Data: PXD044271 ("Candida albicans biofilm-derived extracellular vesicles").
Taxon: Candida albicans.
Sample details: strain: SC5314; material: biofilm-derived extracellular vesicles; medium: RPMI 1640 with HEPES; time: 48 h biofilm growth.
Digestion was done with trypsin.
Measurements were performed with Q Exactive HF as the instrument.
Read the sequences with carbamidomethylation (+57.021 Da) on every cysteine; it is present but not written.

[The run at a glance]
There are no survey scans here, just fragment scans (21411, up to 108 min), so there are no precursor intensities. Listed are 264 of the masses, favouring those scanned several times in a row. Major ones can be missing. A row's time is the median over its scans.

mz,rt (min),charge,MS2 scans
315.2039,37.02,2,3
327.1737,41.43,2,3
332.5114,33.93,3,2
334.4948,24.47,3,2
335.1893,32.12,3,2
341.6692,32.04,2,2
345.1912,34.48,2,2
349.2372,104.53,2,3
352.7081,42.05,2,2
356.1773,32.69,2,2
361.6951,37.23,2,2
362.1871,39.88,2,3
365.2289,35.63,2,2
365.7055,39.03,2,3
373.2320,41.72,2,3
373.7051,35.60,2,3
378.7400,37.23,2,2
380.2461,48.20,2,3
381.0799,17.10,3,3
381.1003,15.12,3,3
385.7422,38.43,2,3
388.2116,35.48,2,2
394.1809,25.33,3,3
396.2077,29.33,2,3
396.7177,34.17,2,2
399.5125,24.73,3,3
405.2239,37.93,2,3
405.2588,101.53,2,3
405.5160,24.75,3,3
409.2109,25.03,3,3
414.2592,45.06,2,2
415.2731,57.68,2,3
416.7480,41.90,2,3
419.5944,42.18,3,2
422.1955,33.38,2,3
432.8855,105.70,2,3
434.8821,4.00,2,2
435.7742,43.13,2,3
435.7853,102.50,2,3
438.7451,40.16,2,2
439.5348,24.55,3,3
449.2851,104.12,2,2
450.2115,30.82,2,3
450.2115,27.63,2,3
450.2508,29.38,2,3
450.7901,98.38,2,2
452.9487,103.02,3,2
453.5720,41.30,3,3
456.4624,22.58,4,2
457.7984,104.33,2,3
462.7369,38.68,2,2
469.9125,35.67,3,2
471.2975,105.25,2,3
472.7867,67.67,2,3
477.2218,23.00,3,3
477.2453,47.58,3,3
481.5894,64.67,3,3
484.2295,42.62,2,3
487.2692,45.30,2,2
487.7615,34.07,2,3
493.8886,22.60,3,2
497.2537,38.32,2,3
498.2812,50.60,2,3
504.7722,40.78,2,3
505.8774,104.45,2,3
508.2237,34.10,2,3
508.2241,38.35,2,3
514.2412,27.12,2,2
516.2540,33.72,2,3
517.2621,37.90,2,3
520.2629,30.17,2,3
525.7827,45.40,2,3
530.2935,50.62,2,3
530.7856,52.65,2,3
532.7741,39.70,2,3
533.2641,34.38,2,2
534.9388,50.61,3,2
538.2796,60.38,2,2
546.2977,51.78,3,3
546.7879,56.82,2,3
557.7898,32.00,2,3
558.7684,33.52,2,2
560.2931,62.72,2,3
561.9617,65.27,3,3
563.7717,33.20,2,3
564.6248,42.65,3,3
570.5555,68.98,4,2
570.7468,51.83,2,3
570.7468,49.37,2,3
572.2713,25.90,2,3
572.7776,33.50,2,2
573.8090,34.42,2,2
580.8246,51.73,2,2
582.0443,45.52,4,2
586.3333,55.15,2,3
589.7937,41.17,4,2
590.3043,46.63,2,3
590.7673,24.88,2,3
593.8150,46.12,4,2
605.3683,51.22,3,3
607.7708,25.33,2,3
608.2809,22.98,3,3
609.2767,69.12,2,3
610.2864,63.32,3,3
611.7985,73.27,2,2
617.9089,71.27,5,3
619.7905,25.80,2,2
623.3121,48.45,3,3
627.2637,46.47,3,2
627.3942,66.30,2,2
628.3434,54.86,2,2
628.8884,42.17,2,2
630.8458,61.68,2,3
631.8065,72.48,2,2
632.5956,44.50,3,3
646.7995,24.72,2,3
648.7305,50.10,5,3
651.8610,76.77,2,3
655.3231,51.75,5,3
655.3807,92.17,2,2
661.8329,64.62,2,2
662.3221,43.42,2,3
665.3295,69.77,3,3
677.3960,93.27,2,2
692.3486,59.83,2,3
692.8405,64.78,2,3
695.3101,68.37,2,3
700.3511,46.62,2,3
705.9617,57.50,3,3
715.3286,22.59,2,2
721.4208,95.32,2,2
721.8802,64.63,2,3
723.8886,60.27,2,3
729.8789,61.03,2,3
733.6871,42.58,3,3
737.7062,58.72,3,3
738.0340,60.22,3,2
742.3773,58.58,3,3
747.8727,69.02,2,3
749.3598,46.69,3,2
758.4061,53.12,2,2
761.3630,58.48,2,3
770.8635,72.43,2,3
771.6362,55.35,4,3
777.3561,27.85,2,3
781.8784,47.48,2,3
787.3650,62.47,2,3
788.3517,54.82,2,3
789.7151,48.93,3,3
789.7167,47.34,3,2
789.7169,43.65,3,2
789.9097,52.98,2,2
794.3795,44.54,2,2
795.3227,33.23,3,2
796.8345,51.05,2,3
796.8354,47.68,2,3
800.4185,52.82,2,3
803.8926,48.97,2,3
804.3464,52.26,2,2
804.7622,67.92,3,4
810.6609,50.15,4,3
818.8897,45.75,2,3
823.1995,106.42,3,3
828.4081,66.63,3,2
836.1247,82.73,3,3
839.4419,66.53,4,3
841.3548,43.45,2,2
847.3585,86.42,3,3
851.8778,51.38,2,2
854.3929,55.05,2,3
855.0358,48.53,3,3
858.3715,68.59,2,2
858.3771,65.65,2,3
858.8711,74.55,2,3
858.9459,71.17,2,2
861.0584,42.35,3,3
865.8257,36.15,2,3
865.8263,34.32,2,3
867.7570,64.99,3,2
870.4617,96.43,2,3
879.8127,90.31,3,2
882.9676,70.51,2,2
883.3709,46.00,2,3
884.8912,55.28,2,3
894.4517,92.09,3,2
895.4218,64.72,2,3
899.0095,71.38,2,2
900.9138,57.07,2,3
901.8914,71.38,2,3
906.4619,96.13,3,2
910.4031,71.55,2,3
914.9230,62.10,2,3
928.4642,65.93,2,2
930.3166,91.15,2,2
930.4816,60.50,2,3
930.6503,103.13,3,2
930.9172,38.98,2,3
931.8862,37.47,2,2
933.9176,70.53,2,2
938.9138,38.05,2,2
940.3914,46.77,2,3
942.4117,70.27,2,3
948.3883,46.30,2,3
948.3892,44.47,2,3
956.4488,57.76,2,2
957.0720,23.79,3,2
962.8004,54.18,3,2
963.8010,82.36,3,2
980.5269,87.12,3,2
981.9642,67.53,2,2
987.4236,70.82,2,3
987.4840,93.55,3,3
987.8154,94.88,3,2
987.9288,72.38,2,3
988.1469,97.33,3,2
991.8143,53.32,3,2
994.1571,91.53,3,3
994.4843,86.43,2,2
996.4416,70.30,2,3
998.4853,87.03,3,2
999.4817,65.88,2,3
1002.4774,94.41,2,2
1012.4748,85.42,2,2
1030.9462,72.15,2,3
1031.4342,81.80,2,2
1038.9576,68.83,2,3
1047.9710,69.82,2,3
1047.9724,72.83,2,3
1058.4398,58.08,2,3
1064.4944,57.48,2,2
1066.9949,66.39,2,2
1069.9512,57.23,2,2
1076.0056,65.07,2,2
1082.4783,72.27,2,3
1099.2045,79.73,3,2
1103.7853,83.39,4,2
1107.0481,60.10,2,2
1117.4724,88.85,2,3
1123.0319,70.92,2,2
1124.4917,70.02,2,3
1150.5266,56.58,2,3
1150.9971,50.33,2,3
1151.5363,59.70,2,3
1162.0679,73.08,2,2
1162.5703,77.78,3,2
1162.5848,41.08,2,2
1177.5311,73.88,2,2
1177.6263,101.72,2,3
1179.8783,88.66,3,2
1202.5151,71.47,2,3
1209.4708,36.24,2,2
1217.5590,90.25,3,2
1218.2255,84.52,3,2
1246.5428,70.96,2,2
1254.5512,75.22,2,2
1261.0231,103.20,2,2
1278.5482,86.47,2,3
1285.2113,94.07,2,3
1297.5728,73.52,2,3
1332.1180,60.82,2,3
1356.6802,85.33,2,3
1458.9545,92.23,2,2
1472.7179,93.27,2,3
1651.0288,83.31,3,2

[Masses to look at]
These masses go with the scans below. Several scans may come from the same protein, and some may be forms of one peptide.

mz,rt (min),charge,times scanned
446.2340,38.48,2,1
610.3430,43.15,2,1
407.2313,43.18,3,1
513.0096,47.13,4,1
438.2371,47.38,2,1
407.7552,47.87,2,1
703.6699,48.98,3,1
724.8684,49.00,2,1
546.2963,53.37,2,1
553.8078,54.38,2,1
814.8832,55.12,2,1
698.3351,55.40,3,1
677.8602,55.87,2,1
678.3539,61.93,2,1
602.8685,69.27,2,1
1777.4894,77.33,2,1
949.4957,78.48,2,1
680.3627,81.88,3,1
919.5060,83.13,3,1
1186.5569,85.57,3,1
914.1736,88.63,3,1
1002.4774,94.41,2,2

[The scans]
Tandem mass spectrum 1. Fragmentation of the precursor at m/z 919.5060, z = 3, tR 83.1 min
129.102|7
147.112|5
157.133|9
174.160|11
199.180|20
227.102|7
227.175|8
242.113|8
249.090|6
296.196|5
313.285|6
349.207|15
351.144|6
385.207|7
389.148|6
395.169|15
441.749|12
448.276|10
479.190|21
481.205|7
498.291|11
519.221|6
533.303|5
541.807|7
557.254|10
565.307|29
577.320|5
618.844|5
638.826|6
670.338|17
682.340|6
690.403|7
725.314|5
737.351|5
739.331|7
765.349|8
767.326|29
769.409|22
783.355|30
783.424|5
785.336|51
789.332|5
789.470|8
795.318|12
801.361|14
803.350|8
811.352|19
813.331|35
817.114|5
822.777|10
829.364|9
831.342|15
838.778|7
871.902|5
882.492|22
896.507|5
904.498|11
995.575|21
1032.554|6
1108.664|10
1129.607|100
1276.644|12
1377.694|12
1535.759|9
Interpreted peaks: 147.112 y1; 349.207 y3; 448.276 y4; 577.320 y5; 690.403 y6; 789.470 y7; 904.498 y8; 1032.554 y9; 1129.607 y10; 565.307 y10++; 1276.644 y11; 638.826 y11++; 1377.694 y12; 1535.759 y14; 227.175 b2; 783.424 b7; 896.507 b8; 995.575 b9; 1108.664 b10; 129.102 y1-H2O; 199.180 a2; 557.254 internal PETTQ; 670.338 internal PETTQI; 682.340 internal PQDVLE
Matches:
1. LLPETTQIVLLSATM(+15.99)PQDVLEVTTK, 99%

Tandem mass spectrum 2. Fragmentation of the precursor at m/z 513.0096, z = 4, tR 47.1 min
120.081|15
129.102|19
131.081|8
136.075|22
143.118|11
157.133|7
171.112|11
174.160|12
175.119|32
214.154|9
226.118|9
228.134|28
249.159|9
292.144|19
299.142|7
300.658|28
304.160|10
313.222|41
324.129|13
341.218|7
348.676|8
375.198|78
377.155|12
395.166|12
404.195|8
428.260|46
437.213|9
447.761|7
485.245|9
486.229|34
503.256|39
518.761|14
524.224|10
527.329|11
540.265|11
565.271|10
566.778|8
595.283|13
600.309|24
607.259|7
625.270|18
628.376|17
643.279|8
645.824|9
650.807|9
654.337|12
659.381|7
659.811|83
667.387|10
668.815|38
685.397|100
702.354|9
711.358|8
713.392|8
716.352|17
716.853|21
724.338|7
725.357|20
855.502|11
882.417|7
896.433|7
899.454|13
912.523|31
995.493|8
Interpreted peaks: 175.119 y1; 304.160 y2; 375.198 y3; 503.256 y4; 600.309 y5; 300.658 y5++; 713.392 y6; 899.454 y8; 518.761 y9++; 654.337 y12++; 395.166 b3; 643.279 b5; 668.815 b12++; 725.357 b13++; 485.245 y4-H2O; 486.229 y4-NH3; 292.144 y5-NH3++; 645.824 y12-NH3++; 377.155 b3-H2O; 524.224 b4-H2O; 625.270 b5-H2O; 724.338 b6-H2O; 995.493 b9-H2O; 566.778 b10-H2O++; 659.811 b12-H2O++; 716.352 b13-H2O++; 226.118 internal PQ; 324.129 internal HAD; 437.213 internal IHAD; 120.081 imm(F); 716.853 b13-H2O++ 13C
Matches:
1. EQHFTVSAIHADLPQAER, 99%

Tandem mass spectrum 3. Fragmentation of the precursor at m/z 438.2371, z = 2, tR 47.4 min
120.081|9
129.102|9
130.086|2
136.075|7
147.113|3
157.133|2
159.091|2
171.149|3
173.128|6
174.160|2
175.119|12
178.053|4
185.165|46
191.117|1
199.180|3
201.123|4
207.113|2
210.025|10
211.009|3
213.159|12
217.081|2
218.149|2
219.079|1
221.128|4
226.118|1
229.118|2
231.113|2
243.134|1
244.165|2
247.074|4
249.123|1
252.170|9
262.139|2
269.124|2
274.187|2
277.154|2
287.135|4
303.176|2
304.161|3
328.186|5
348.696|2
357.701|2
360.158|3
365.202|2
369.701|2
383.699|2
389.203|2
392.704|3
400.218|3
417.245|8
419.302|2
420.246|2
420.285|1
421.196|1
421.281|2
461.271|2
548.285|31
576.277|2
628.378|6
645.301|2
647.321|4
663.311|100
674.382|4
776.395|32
Interpreted peaks: 175.119 y1; 304.161 y2; 417.245 y3; 548.285 y4; 663.311 y5; 776.395 y6; 213.159 b2; 328.186 b3; 287.135 y2-NH3; 400.218 y3-NH3; 645.301 y5-H2O; 185.165 a2; 201.123 internal LD-CO; 219.079 internal DM-CO; 229.118 internal LD; 243.134 internal IE; 247.074 internal DM; 360.158 internal LDM
Matches:
1. VLDMIER, 99%

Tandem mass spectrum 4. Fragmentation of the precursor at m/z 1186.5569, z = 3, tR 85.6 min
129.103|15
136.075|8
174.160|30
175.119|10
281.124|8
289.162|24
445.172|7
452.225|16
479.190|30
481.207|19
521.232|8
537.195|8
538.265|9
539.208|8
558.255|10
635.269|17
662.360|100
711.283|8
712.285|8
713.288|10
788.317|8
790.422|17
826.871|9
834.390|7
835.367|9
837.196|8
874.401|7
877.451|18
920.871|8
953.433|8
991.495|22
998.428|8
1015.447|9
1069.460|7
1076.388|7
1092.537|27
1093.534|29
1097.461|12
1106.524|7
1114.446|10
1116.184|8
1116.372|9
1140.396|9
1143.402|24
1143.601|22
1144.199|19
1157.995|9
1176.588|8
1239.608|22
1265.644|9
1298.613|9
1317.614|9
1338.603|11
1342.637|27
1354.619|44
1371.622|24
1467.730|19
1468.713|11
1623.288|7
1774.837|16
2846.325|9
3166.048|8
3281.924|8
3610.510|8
Interpreted peaks: 175.119 y1; 289.162 y2; 452.225 y3; 662.360 y5; 790.422 y6; 877.451 y7; 991.495 y8; 1092.537 y9; 1239.608 y10; 1467.730 y12; 1774.837 y15; 1093.534 y19++; 1015.447 b8; 1371.622 b11; 538.265 y9-NH3++; 445.172 b4-NH3; 558.255 b5-NH3; 835.367 b7-NH3; 998.428 b8-NH3; 136.075 imm(Y)
Matches:
1. QGEFIYNYDQLPNSLGSYLDFTNSQPLYNR picked at isotope +1, 60%
2. QGEFIYNYDQLPN(+0.98)SLGSYLDFTNSQPLYNR, 15%
3. QGEFIYNYDQ(+0.98)LPNSLGSYLDFTNSQPLYNR, 5%
The extra dalton could be deamidation or an isotope peak.

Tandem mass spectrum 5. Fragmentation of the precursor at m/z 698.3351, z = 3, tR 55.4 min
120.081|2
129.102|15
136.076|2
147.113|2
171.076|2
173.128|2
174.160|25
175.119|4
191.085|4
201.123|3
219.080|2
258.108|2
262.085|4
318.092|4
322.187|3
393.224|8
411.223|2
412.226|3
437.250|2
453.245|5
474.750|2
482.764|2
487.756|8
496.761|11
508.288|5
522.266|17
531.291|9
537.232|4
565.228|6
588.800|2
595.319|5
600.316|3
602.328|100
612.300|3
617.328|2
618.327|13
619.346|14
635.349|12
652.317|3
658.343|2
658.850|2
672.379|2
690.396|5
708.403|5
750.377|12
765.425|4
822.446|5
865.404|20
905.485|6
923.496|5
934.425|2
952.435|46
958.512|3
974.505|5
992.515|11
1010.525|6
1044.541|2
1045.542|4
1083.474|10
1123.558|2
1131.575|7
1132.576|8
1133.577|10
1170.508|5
Interpreted peaks: 175.119 y1; 322.187 y2; 393.224 y3; 522.266 y4; 635.349 y5; 750.377 y6; 865.404 y7; 952.435 y8; 1083.474 y9; 1170.508 y10; 201.123 b2; 437.250 b4; 508.288 b5; 595.319 b6; 708.403 b7; 765.425 b8; 822.446 b9; 923.496 b10; 1010.525 b11; 618.327 y5-NH3; 934.425 y8-H2O; 690.396 b7-H2O; 905.485 b10-H2O; 453.245 b10-H2O++; 992.515 b11-H2O; 496.761 b11-H2O++; 1123.558 b12-H2O; 173.128 a2; 191.085 internal SM-CO; 219.080 internal SM; 318.092 internal SDD; 120.081 imm(F)
Matches:
1. VTVHASIGGTSMSDDIEAFR, 99%

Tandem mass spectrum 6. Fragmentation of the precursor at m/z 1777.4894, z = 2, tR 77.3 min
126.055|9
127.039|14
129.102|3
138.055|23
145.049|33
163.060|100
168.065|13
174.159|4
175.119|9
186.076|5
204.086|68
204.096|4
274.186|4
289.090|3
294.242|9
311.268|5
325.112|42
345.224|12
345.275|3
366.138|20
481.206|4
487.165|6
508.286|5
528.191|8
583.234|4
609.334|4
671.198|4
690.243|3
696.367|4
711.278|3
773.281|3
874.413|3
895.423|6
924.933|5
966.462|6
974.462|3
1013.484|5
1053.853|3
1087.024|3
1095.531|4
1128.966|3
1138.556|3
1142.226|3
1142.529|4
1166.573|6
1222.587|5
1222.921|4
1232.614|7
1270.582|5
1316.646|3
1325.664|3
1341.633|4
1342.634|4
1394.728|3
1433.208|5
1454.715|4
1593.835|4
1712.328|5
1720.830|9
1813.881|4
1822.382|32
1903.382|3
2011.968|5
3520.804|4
Interpreted peaks: no ion series assigned
Matches: unassigned

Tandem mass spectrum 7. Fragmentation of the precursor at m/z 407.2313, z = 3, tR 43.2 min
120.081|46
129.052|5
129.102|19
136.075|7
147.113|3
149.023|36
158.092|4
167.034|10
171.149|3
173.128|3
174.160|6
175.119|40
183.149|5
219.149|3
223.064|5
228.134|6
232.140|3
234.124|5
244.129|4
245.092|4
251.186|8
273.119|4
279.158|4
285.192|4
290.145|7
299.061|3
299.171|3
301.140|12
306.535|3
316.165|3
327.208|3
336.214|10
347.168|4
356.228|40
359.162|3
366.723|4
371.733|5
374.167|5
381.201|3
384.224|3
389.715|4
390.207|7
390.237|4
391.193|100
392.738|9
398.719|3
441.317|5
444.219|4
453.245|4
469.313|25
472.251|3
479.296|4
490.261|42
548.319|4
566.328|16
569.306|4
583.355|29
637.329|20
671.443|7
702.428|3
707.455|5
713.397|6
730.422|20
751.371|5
Interpreted peaks: 175.119 y1; 290.145 y2; 391.193 y3; 490.261 y4; 637.329 y5; 751.371 y6; 285.192 b3; 356.228 b4; 469.313 b5; 583.355 b6; 730.422 b7; 158.092 y1-NH3; 273.119 y2-NH3; 374.167 y3-NH3; 472.251 y4-H2O; 566.328 b6-NH3; 713.397 b7-NH3; 441.317 a5; 702.428 a7; 228.134 internal IN; 299.171 internal AIN; 120.081 imm(F)
Matches:
1. KGVAINFVTDR, 99%

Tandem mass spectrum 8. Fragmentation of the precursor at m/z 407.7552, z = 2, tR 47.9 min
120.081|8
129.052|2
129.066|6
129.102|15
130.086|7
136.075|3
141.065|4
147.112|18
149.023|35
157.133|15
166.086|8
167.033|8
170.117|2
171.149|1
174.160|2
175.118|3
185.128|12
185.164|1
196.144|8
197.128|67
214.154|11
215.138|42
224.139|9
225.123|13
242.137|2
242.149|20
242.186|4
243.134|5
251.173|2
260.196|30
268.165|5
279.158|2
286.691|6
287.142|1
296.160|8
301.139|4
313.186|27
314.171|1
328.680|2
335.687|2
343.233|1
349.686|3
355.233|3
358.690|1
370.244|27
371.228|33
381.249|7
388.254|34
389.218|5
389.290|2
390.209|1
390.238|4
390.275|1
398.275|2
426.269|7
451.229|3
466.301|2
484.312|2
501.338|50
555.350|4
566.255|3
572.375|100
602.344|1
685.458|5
Interpreted peaks: 147.112 y1; 260.196 y2; 388.254 y3; 501.338 y4; 251.173 y4++; 572.375 y5; 286.691 y5++; 685.458 y6; 343.233 y6++; 243.134 b2; 314.171 b3; 129.102 y1-H2O; 130.086 y1-NH3; 242.186 y2-H2O; 370.244 y3-H2O; 371.228 y3-NH3; 484.312 y4-NH3; 555.350 y5-NH3; 225.123 b2-H2O; 296.160 b3-H2O; 215.138 a2; 157.133 internal LA-CO; 185.128 internal LA; 214.154 internal LQ-CO; 242.149 internal LQ; 313.186 internal ALQ; 355.233 internal LQI; 426.269 internal LALQ
Matches:
1. ELALQIK, 99%

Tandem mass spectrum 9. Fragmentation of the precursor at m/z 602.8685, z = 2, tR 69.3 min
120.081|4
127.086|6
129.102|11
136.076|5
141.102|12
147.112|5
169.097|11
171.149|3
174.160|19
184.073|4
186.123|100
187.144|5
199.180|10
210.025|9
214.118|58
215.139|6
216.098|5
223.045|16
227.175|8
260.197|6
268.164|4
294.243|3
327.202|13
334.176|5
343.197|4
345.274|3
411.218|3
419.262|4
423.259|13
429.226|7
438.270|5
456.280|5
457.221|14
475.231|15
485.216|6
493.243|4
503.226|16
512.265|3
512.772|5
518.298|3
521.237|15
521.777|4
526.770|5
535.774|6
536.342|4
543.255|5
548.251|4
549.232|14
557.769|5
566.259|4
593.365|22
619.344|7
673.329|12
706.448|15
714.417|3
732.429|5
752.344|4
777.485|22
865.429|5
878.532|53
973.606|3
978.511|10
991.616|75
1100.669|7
Interpreted peaks: 147.112 y1; 260.197 y2; 423.259 y3; 536.342 y4; 593.365 y5; 706.448 y6; 777.485 y7; 878.532 y8; 991.616 y9; 214.118 b2; 327.202 b3; 129.102 y1-H2O; 973.606 y9-H2O; 411.218 b4-NH3; 186.123 a2; 187.144 internal IT-CO; 215.139 internal IT; 334.176 internal GLY; 343.197 internal TAIG; 136.076 imm(Y)
Matches:
1. NVITAIGLYLK, 99%

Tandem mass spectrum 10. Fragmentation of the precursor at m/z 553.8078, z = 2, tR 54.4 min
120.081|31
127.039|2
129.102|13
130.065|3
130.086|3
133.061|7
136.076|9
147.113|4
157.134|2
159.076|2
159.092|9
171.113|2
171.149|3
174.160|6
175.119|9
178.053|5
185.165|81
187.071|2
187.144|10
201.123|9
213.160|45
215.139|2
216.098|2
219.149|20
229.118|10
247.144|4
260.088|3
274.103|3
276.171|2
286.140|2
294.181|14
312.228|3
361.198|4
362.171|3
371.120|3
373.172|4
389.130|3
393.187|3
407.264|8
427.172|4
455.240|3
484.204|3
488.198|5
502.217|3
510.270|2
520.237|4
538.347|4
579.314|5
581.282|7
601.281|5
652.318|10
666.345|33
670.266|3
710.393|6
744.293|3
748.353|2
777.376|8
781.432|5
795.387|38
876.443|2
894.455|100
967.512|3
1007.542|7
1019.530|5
Interpreted peaks: 147.113 y1; 294.181 y2; 407.264 y3; 579.314 y5; 666.345 y6; 795.387 y7; 894.455 y8; 1007.542 y9; 213.160 b2; 312.228 b3; 129.102 y1-H2O; 130.086 y1-NH3; 276.171 y2-H2O; 777.376 y7-H2O; 876.443 y8-H2O; 185.165 a2; 201.123 internal VE-CO; 229.118 internal VE; 260.088 internal SGD; 274.103 internal ESG; 286.140 internal GDI; 373.172 internal VESG; 389.130 internal ESGD; 120.081 imm(F)
Matches:
1. VIVESGDIFK, 99%
Probably co-isolated: SKTNIFWAGDLLHR (3+, m/z 553.30): 175.119 y1; 538.347 y4; 710.393 y6; 781.432 y7; 967.512 y8

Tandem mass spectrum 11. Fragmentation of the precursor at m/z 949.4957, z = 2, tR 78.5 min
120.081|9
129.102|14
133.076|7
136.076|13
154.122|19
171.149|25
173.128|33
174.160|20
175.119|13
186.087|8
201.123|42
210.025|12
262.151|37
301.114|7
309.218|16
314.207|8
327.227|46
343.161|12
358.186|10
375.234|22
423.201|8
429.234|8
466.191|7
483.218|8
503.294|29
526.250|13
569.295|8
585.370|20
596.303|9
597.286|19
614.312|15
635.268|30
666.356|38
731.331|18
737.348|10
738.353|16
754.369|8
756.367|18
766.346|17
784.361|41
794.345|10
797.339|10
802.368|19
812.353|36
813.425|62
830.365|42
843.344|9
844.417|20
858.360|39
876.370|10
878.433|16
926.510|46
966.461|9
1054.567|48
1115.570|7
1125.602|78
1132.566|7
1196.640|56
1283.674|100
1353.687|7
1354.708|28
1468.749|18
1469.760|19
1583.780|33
Interpreted peaks: 175.119 y1; 262.151 y2; 375.234 y3; 503.294 y4; 666.356 y5; 813.425 y6; 926.510 y7; 1054.567 y8; 1125.602 y9; 1196.640 y10; 1283.674 y11; 1354.708 y12; 1468.749 y13; 1583.780 y14; 201.123 b2; 314.207 b3; 429.234 b4; 614.312 b6; 526.250 b5-NH3; 596.303 b6-H2O; 597.286 b6-NH3; 754.369 b8-H2O; 173.128 a2; 186.087 internal NA; 301.114 internal DNA; 343.161 internal LDN; 120.081 imm(F); 136.076 imm(Y); 1469.760 y13 13C
Matches:
1. SLLDNASAAQIFYQISR picked at isotope +1, 99%

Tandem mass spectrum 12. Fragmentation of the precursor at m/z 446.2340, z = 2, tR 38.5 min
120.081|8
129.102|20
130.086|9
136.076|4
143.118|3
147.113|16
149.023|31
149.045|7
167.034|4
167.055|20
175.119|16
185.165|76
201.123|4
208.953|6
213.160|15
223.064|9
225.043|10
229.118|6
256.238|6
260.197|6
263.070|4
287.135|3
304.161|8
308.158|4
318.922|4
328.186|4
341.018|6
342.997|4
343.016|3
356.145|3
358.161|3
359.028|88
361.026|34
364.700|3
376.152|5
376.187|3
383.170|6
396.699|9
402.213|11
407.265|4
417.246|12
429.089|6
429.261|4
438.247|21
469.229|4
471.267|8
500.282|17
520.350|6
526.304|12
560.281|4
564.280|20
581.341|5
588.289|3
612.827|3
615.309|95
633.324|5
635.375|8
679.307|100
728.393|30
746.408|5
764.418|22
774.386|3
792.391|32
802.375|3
Compared with scan 3, the neutral mass is about 15.99 Da heavier. Shared peaks include scan 3's b2, b3, y1, y2 and y3. Moved by the same mass: scan 3's y4 to 564.280, y5 to 679.307, y6 to 792.391.
Interpreted peaks: 175.119 y1; 304.161 y2; 417.246 y3; 564.280 y4; 679.307 y5; 792.391 y6; 396.699 y6++; 213.160 b2; 328.186 b3; 287.135 y2-NH3; 500.282 y4-CH4SO; 615.309 y5-CH4SO; 728.393 y6-CH4SO; 774.386 y6-H2O; 364.700 y6-CH4SO++; 185.165 a2; 376.152 internal LDM(+15.99)
Matches:
1. VLDM(+15.99)IER, 99%
Probably co-isolated: KEDLFLK (2+, m/z 446.76): 147.113 y1; 260.197 y2; 407.265 y3; 520.350 y4; 633.324 b5; 635.375 y5; 746.408 b6; 764.418 y6

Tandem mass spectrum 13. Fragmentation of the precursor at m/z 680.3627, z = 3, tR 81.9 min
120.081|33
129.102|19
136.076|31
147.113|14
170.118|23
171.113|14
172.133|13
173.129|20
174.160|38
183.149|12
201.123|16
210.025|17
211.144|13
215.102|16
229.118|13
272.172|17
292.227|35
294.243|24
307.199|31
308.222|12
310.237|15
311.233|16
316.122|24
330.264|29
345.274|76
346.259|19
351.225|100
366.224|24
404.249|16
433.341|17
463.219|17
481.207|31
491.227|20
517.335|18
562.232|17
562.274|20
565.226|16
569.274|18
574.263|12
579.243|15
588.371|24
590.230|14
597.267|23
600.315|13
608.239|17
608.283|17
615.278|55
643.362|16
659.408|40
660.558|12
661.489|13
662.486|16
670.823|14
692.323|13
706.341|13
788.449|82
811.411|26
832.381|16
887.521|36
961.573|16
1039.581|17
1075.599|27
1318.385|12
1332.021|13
Interpreted peaks: 147.113 y1; 404.249 y4; 517.335 y5; 588.371 y6; 659.408 y7; 788.449 y8; 887.521 y9; 1075.599 y11; 215.102 b2; 579.243 b5; 692.323 b6; 129.102 y1-H2O; 832.381 b8-H2O; 136.076 imm(Y)
Matches:
1. VDSNYIASISTVEAALSAVK picked at isotope +1, 99%

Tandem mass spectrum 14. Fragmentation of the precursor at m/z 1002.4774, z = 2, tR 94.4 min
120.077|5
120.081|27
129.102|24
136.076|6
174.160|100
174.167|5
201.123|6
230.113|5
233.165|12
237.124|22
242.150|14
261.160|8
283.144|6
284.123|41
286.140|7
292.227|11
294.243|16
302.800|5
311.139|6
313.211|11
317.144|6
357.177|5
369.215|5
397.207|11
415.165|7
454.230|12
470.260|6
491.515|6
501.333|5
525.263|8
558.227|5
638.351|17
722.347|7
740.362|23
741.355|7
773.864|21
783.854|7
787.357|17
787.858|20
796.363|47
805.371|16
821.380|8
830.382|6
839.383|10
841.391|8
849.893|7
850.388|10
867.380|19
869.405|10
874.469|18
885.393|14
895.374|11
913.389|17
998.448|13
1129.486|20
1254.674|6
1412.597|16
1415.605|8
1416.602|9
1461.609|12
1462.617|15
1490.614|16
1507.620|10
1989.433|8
Interpreted peaks: 237.124 y2; 874.469 y9; 311.139 b2; 740.362 b6; 869.405 b7; 998.448 b8; 1129.486 b9; 1412.597 b12; 722.347 b6-H2O; 283.144 a2; 242.150 internal IGA; 284.123 internal PAD; 286.140 internal DIG; 317.144 internal STQ; 357.177 internal ADIG; 397.207 internal PADI; 415.165 internal MPAD; 454.230 internal PADIG; 525.263 internal PADIGA; 120.081 imm(F); 136.076 imm(Y)
Matches:
1. FYSTQIEEMPADIGALFA picked at isotope +1, 90%

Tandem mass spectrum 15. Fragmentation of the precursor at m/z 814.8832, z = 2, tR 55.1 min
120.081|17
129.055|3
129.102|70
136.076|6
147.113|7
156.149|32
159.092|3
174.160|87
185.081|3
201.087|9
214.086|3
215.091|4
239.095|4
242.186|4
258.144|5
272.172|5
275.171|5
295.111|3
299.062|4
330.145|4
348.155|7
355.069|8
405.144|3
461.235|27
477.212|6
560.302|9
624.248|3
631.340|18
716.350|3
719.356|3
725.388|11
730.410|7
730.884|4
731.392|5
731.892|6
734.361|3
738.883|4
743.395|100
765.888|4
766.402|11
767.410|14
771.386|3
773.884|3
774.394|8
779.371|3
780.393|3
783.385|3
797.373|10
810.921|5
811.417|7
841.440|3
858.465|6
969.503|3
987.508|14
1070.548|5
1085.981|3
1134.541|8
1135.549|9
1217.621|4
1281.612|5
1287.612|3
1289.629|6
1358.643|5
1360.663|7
Interpreted peaks: 147.113 y1; 275.171 y2; 461.235 y4; 560.302 y5; 631.340 y6; 730.410 y7; 858.465 y8; 987.508 y9; 1134.541 y10; 1281.612 y11; 201.087 b2; 348.155 b3; 129.102 y1-H2O; 258.144 y2-NH3; 841.440 y8-NH3; 969.503 y9-H2O; 1070.548 y10-CH4SO; 1217.621 y11-CH4SO; 330.145 b3-H2O; 477.212 b4-H2O; 624.248 b5-H2O; 405.144 internal M(+15.99)EQ; 120.081 imm(F); 1135.549 y10 13C
Matches:
1. EAFFM(+15.99)EQVAVGEQK, 99%

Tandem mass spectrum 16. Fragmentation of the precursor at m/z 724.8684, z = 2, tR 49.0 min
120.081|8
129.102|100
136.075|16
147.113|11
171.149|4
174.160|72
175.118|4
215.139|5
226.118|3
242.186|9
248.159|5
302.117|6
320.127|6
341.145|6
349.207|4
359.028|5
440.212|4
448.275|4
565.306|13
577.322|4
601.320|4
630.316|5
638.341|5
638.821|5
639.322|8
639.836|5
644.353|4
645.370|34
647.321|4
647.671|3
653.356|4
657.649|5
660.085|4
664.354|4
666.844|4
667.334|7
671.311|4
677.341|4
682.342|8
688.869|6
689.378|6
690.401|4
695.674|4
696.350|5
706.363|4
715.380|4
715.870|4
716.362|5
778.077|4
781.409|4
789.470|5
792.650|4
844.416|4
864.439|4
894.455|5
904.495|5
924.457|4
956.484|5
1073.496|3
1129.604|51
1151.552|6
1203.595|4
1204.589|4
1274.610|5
Relative to scan 1, the neutral mass is about 1307.77 Da lighter. The peaks in common include scan 1's y4, y5, y6, y7, y8, y10, y10++ and y11++.
Interpreted peaks: 147.113 y1; 248.159 y2; 349.207 y3; 448.275 y4; 577.322 y5; 690.401 y6; 789.470 y7; 904.495 y8; 1129.604 y10; 565.306 y10++; 638.821 y11++; 320.127 b3; 129.102 y1-H2O; 630.316 y11-NH3++; 302.117 b3-H2O; 341.145 internal PQD; 440.212 internal PQDV; 682.342 internal PQDVLE
Matches:
1. ATM(+15.99)PQDVLEVTTK, 99%

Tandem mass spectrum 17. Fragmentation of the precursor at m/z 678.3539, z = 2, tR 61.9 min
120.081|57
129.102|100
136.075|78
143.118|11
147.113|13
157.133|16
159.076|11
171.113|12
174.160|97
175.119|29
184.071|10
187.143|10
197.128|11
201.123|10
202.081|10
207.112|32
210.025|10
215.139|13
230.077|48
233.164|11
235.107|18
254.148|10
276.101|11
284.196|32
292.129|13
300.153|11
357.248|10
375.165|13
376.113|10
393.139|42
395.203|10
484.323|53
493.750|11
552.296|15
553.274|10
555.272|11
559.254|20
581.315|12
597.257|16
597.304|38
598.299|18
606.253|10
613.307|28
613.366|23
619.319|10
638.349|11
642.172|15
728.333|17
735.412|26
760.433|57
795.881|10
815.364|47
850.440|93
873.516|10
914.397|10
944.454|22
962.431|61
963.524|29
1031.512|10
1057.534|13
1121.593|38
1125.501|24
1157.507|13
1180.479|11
Interpreted peaks: 175.119 y1; 735.412 y6; 850.440 y7; 963.524 y8; 1121.593 y10; 235.107 b2; 292.129 b3; 552.296 y10-H2O++; 375.165 b4-H2O; 207.112 a2; 120.081 imm(F); 136.075 imm(Y)
Matches:
1. AYGTLN(+0.98)SNVFLR, 98%

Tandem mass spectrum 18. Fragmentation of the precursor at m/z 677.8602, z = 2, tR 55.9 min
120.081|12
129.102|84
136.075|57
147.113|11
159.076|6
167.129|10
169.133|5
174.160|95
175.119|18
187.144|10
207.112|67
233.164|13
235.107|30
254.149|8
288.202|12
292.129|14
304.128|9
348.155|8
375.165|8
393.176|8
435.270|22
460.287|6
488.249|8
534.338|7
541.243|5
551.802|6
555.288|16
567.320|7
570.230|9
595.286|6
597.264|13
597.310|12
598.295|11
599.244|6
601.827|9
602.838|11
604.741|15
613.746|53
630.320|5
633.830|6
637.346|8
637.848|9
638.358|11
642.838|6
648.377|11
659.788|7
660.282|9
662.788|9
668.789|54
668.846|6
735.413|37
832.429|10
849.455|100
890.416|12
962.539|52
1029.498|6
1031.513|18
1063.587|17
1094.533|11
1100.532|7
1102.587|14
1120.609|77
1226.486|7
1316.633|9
Compared with scan 17, the neutral mass is about 0.99 Da lighter. The peaks in common include scan 17's b2, b3, y1 and y6. Moved by the same mass: scan 17's y7 to 849.455, y8 to 962.539, y10 to 1120.609.
Interpreted peaks: 175.119 y1; 288.202 y2; 435.270 y3; 534.338 y4; 648.377 y5; 735.413 y6; 849.455 y7; 962.539 y8; 1063.587 y9; 1120.609 y10; 235.107 b2; 292.129 b3; 393.176 b4; 832.429 y7-NH3; 551.802 y10-H2O++; 633.830 y11-NH3++; 375.165 b4-H2O; 488.249 b5-H2O; 207.112 a2; 668.846 parent-H2O++; 159.076 internal GT; 120.081 imm(F); 136.075 imm(Y)
Matches:
1. AYGTLNSNVFLR, 99%

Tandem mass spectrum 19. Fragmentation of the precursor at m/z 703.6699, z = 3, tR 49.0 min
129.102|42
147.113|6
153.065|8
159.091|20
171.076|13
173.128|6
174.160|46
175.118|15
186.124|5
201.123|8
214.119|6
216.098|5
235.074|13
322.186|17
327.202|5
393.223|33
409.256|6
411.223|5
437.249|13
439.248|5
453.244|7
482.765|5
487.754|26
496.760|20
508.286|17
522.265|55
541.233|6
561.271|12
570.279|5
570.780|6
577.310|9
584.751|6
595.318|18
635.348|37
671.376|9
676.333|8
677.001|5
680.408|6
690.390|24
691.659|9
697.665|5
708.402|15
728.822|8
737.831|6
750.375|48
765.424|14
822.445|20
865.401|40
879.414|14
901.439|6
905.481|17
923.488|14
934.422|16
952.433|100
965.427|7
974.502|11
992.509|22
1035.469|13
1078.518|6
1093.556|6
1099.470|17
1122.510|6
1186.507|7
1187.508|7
Against scan 5, the neutral mass is about 16.00 Da heavier. Recurring here: that scan's y1, y2, y3, y4, y5, y6, y7 and y8. Shifted by that mass: scan 5's y9 to 1099.470, y10 to 1186.507.
Interpreted peaks: 175.118 y1; 322.186 y2; 393.223 y3; 522.265 y4; 635.348 y5; 750.375 y6; 865.401 y7; 952.433 y8; 1099.470 y9; 1186.507 y10; 201.123 b2; 437.249 b4; 508.286 b5; 595.318 b6; 708.402 b7; 765.424 b8; 822.445 b9; 923.488 b10; 737.831 b15++; 934.422 y8-H2O; 1035.469 y9-CH4SO; 541.233 y9-H2O++; 1122.510 y10-CH4SO; 584.751 y10-H2O++; 577.310 b6-H2O; 690.390 b7-H2O; 905.481 b10-H2O; 453.244 b10-H2O++; 992.509 b11-H2O; 496.760 b11-H2O++; 1093.556 b12-CH4SO; 570.279 b12-H2O++; 728.822 b15-H2O++; 173.128 a2; 409.256 a4; 680.408 a7; 697.665 parent-H2O+++; 216.098 internal GGT; 235.074 internal SM(+15.99); 570.780 b12-H2O++ 13C; 1187.508 y10 13C
Matches:
1. VTVHASIGGTSM(+15.99)SDDIEAFR, 99%

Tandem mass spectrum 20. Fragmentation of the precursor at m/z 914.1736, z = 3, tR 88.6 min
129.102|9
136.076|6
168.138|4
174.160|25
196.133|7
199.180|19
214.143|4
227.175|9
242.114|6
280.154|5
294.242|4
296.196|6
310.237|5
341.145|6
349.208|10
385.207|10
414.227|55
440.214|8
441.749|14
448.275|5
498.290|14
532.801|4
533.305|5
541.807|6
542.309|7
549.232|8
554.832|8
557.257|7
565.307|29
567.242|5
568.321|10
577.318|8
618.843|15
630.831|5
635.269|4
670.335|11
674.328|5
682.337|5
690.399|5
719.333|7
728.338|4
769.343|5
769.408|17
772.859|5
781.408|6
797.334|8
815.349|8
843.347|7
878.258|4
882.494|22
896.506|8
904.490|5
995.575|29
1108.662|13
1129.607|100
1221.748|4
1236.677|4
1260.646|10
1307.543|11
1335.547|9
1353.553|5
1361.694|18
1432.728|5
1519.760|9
Against scan 1, the neutral mass is about 16.00 Da lighter. Recurring here: that scan's b10, y3, y4, y5, y6, y8, y10 and y10++. Moved by the same mass, divided by the ion's charge: that scan's y11 to 1260.646, y11++ to 630.831, y12 to 1361.694, y14 to 1519.760.
Interpreted peaks: 349.208 y3; 448.275 y4; 577.318 y5; 690.399 y6; 904.490 y8; 1129.607 y10; 565.307 y10++; 1260.646 y11; 630.831 y11++; 1361.694 y12; 1432.728 y13; 1519.760 y14; 227.175 b2; 896.506 b8; 995.575 b9; 1108.662 b10; 1221.748 b11; 129.102 y1-H2O; 280.154 y5-H2O++; 199.180 a2; 341.145 internal PQD; 440.214 internal PQDV; 557.257 internal PETTQ; 670.335 internal PETTQI; 682.337 internal PQDVLE
Matches:
1. LLPETTQIVLLSATMPQDVLEVTTK, 99%

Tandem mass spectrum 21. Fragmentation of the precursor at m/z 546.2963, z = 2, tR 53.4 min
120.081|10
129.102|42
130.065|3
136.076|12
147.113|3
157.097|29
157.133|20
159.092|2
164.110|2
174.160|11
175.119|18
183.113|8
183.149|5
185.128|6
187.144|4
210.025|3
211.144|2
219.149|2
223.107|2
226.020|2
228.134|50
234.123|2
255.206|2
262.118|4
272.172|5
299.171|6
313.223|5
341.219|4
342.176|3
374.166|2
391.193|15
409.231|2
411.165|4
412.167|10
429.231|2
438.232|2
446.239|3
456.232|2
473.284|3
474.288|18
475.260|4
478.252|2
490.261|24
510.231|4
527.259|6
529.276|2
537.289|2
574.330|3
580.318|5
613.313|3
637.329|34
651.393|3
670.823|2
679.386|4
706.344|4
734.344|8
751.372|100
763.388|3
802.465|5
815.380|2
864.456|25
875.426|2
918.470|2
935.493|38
Relative to scan 7, this peptide measures about 128.09 Da lighter. Shared peaks include scan 7's y1, y3, y4, y5 and y6. Moved by the same mass: scan 7's b3 to 157.097 (b2 here), b4 to 228.134 (b3 here), b5 to 341.219 (b4 here).
Interpreted peaks: 175.119 y1; 391.193 y3; 490.261 y4; 637.329 y5; 751.372 y6; 864.456 y7; 935.493 y8; 157.097 b2; 228.134 b3; 341.219 b4; 374.166 y3-NH3; 734.344 y6-NH3; 918.470 y8-NH3; 438.232 b5-NH3; 129.102 a2; 313.223 a4; 537.289 parent-H2O++; 157.133 internal AI-CO; 185.128 internal AI; 234.123 internal NF-CO; 262.118 internal NF; 299.171 internal AIN; 446.239 internal AINF; 120.081 imm(F)
Matches:
1. GVAINFVTDR, 99%

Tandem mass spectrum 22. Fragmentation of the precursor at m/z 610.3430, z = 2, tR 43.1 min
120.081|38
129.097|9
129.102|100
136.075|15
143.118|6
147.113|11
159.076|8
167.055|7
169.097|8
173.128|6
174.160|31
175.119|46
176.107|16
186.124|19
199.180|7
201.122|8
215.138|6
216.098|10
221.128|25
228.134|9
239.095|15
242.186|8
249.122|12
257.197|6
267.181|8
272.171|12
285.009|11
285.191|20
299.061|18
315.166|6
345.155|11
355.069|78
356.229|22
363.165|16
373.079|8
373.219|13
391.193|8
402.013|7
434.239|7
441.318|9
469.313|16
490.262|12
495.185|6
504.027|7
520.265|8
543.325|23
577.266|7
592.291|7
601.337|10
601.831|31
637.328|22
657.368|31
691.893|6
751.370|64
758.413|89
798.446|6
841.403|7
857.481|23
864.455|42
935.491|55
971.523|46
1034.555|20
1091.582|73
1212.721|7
The same neutral mass as scan 7, at another charge and at about the same time. Shared peaks include scan 7's b3, b4, b5, y1, y3, y4, y5 and y6.
Interpreted peaks: 175.119 y1; 391.193 y3; 490.262 y4; 637.328 y5; 751.370 y6; 864.455 y7; 935.491 y8; 1034.555 y9; 1091.582 y10; 186.124 b2; 285.191 b3; 356.229 b4; 469.313 b5; 169.097 b2-NH3; 267.181 b3-H2O; 257.197 a3; 441.318 a5; 601.337 parent-H2O++; 601.831 parent-NH3++; 173.128 internal VT-CO; 201.122 internal VT; 228.134 internal IN; 120.081 imm(F)
Matches:
1. KGVAINFVTDR, 99%

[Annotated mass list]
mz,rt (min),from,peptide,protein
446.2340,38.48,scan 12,VLDM(+15.99)IER,TIF1
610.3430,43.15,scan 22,KGVAINFVTDR,TIF1
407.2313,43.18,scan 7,KGVAINFVTDR,TIF1
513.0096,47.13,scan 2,EQHFTVSAIHADLPQAER,TIF1
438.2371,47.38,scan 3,VLDMIER,TIF1
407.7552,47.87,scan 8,ELALQIK,TIF1 (or a close relative)
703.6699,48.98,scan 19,VTVHASIGGTSM(+15.99)SDDIEAFR,TIF1
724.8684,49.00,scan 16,ATM(+15.99)PQDVLEVTTK,TIF1
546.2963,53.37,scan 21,GVAINFVTDR,TIF1
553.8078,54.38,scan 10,VIVESGDIFK,ECS1
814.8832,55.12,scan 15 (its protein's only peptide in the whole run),EAFFM(+15.99)EQVAVGEQK,TOM20 (rests on one peptide)
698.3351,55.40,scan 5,VTVHASIGGTSMSDDIEAFR,TIF1
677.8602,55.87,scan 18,AYGTLNSNVFLR,ECS1
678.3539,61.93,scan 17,AYGTLN(+0.98)SNVFLR,ECS1
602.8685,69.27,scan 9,NVITAIGLYLK,TIF1
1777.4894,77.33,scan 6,unknown,-
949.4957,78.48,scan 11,SLLDNASAAQIFYQISR picked at isotope +1,ECS1
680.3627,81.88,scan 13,VDSNYIASISTVEAALSAVK picked at isotope +1,ECS1
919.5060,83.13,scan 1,LLPETTQIVLLSATM(+15.99)PQDVLEVTTK,TIF1
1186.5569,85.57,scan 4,QGEFIYNYDQLPNSLGSYLDFTNSQPLYNR picked at isotope +1 (uncertain),ECS1
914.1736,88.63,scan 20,LLPETTQIVLLSATMPQDVLEVTTK,TIF1
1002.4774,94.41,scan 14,FYSTQIEEMPADIGALFA picked at isotope +1,TIF1

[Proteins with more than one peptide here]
- Scans 1, 2, 3, 5, 7, 8, 9, 12, 14, 16, 19, 20, 21 and 22: 10 peptides of ATP-dependent RNA helicase eIF4A (TIF1, P87206). These scans cover residues 102-139, 152-158, 192-216, 284-301, 359-369 and 380-397 of its 397 residues. 1 of the peptides could also come from a close relative.
- Scans 4, 10, 11, 13, 17 and 18: 5 peptides of Alpha-1,6-mannanase (ECS1, A0A1D8PIN7). These scans cover residues 87-96, 172-191, 271-282, 320-349 and 383-399 of its 401 residues.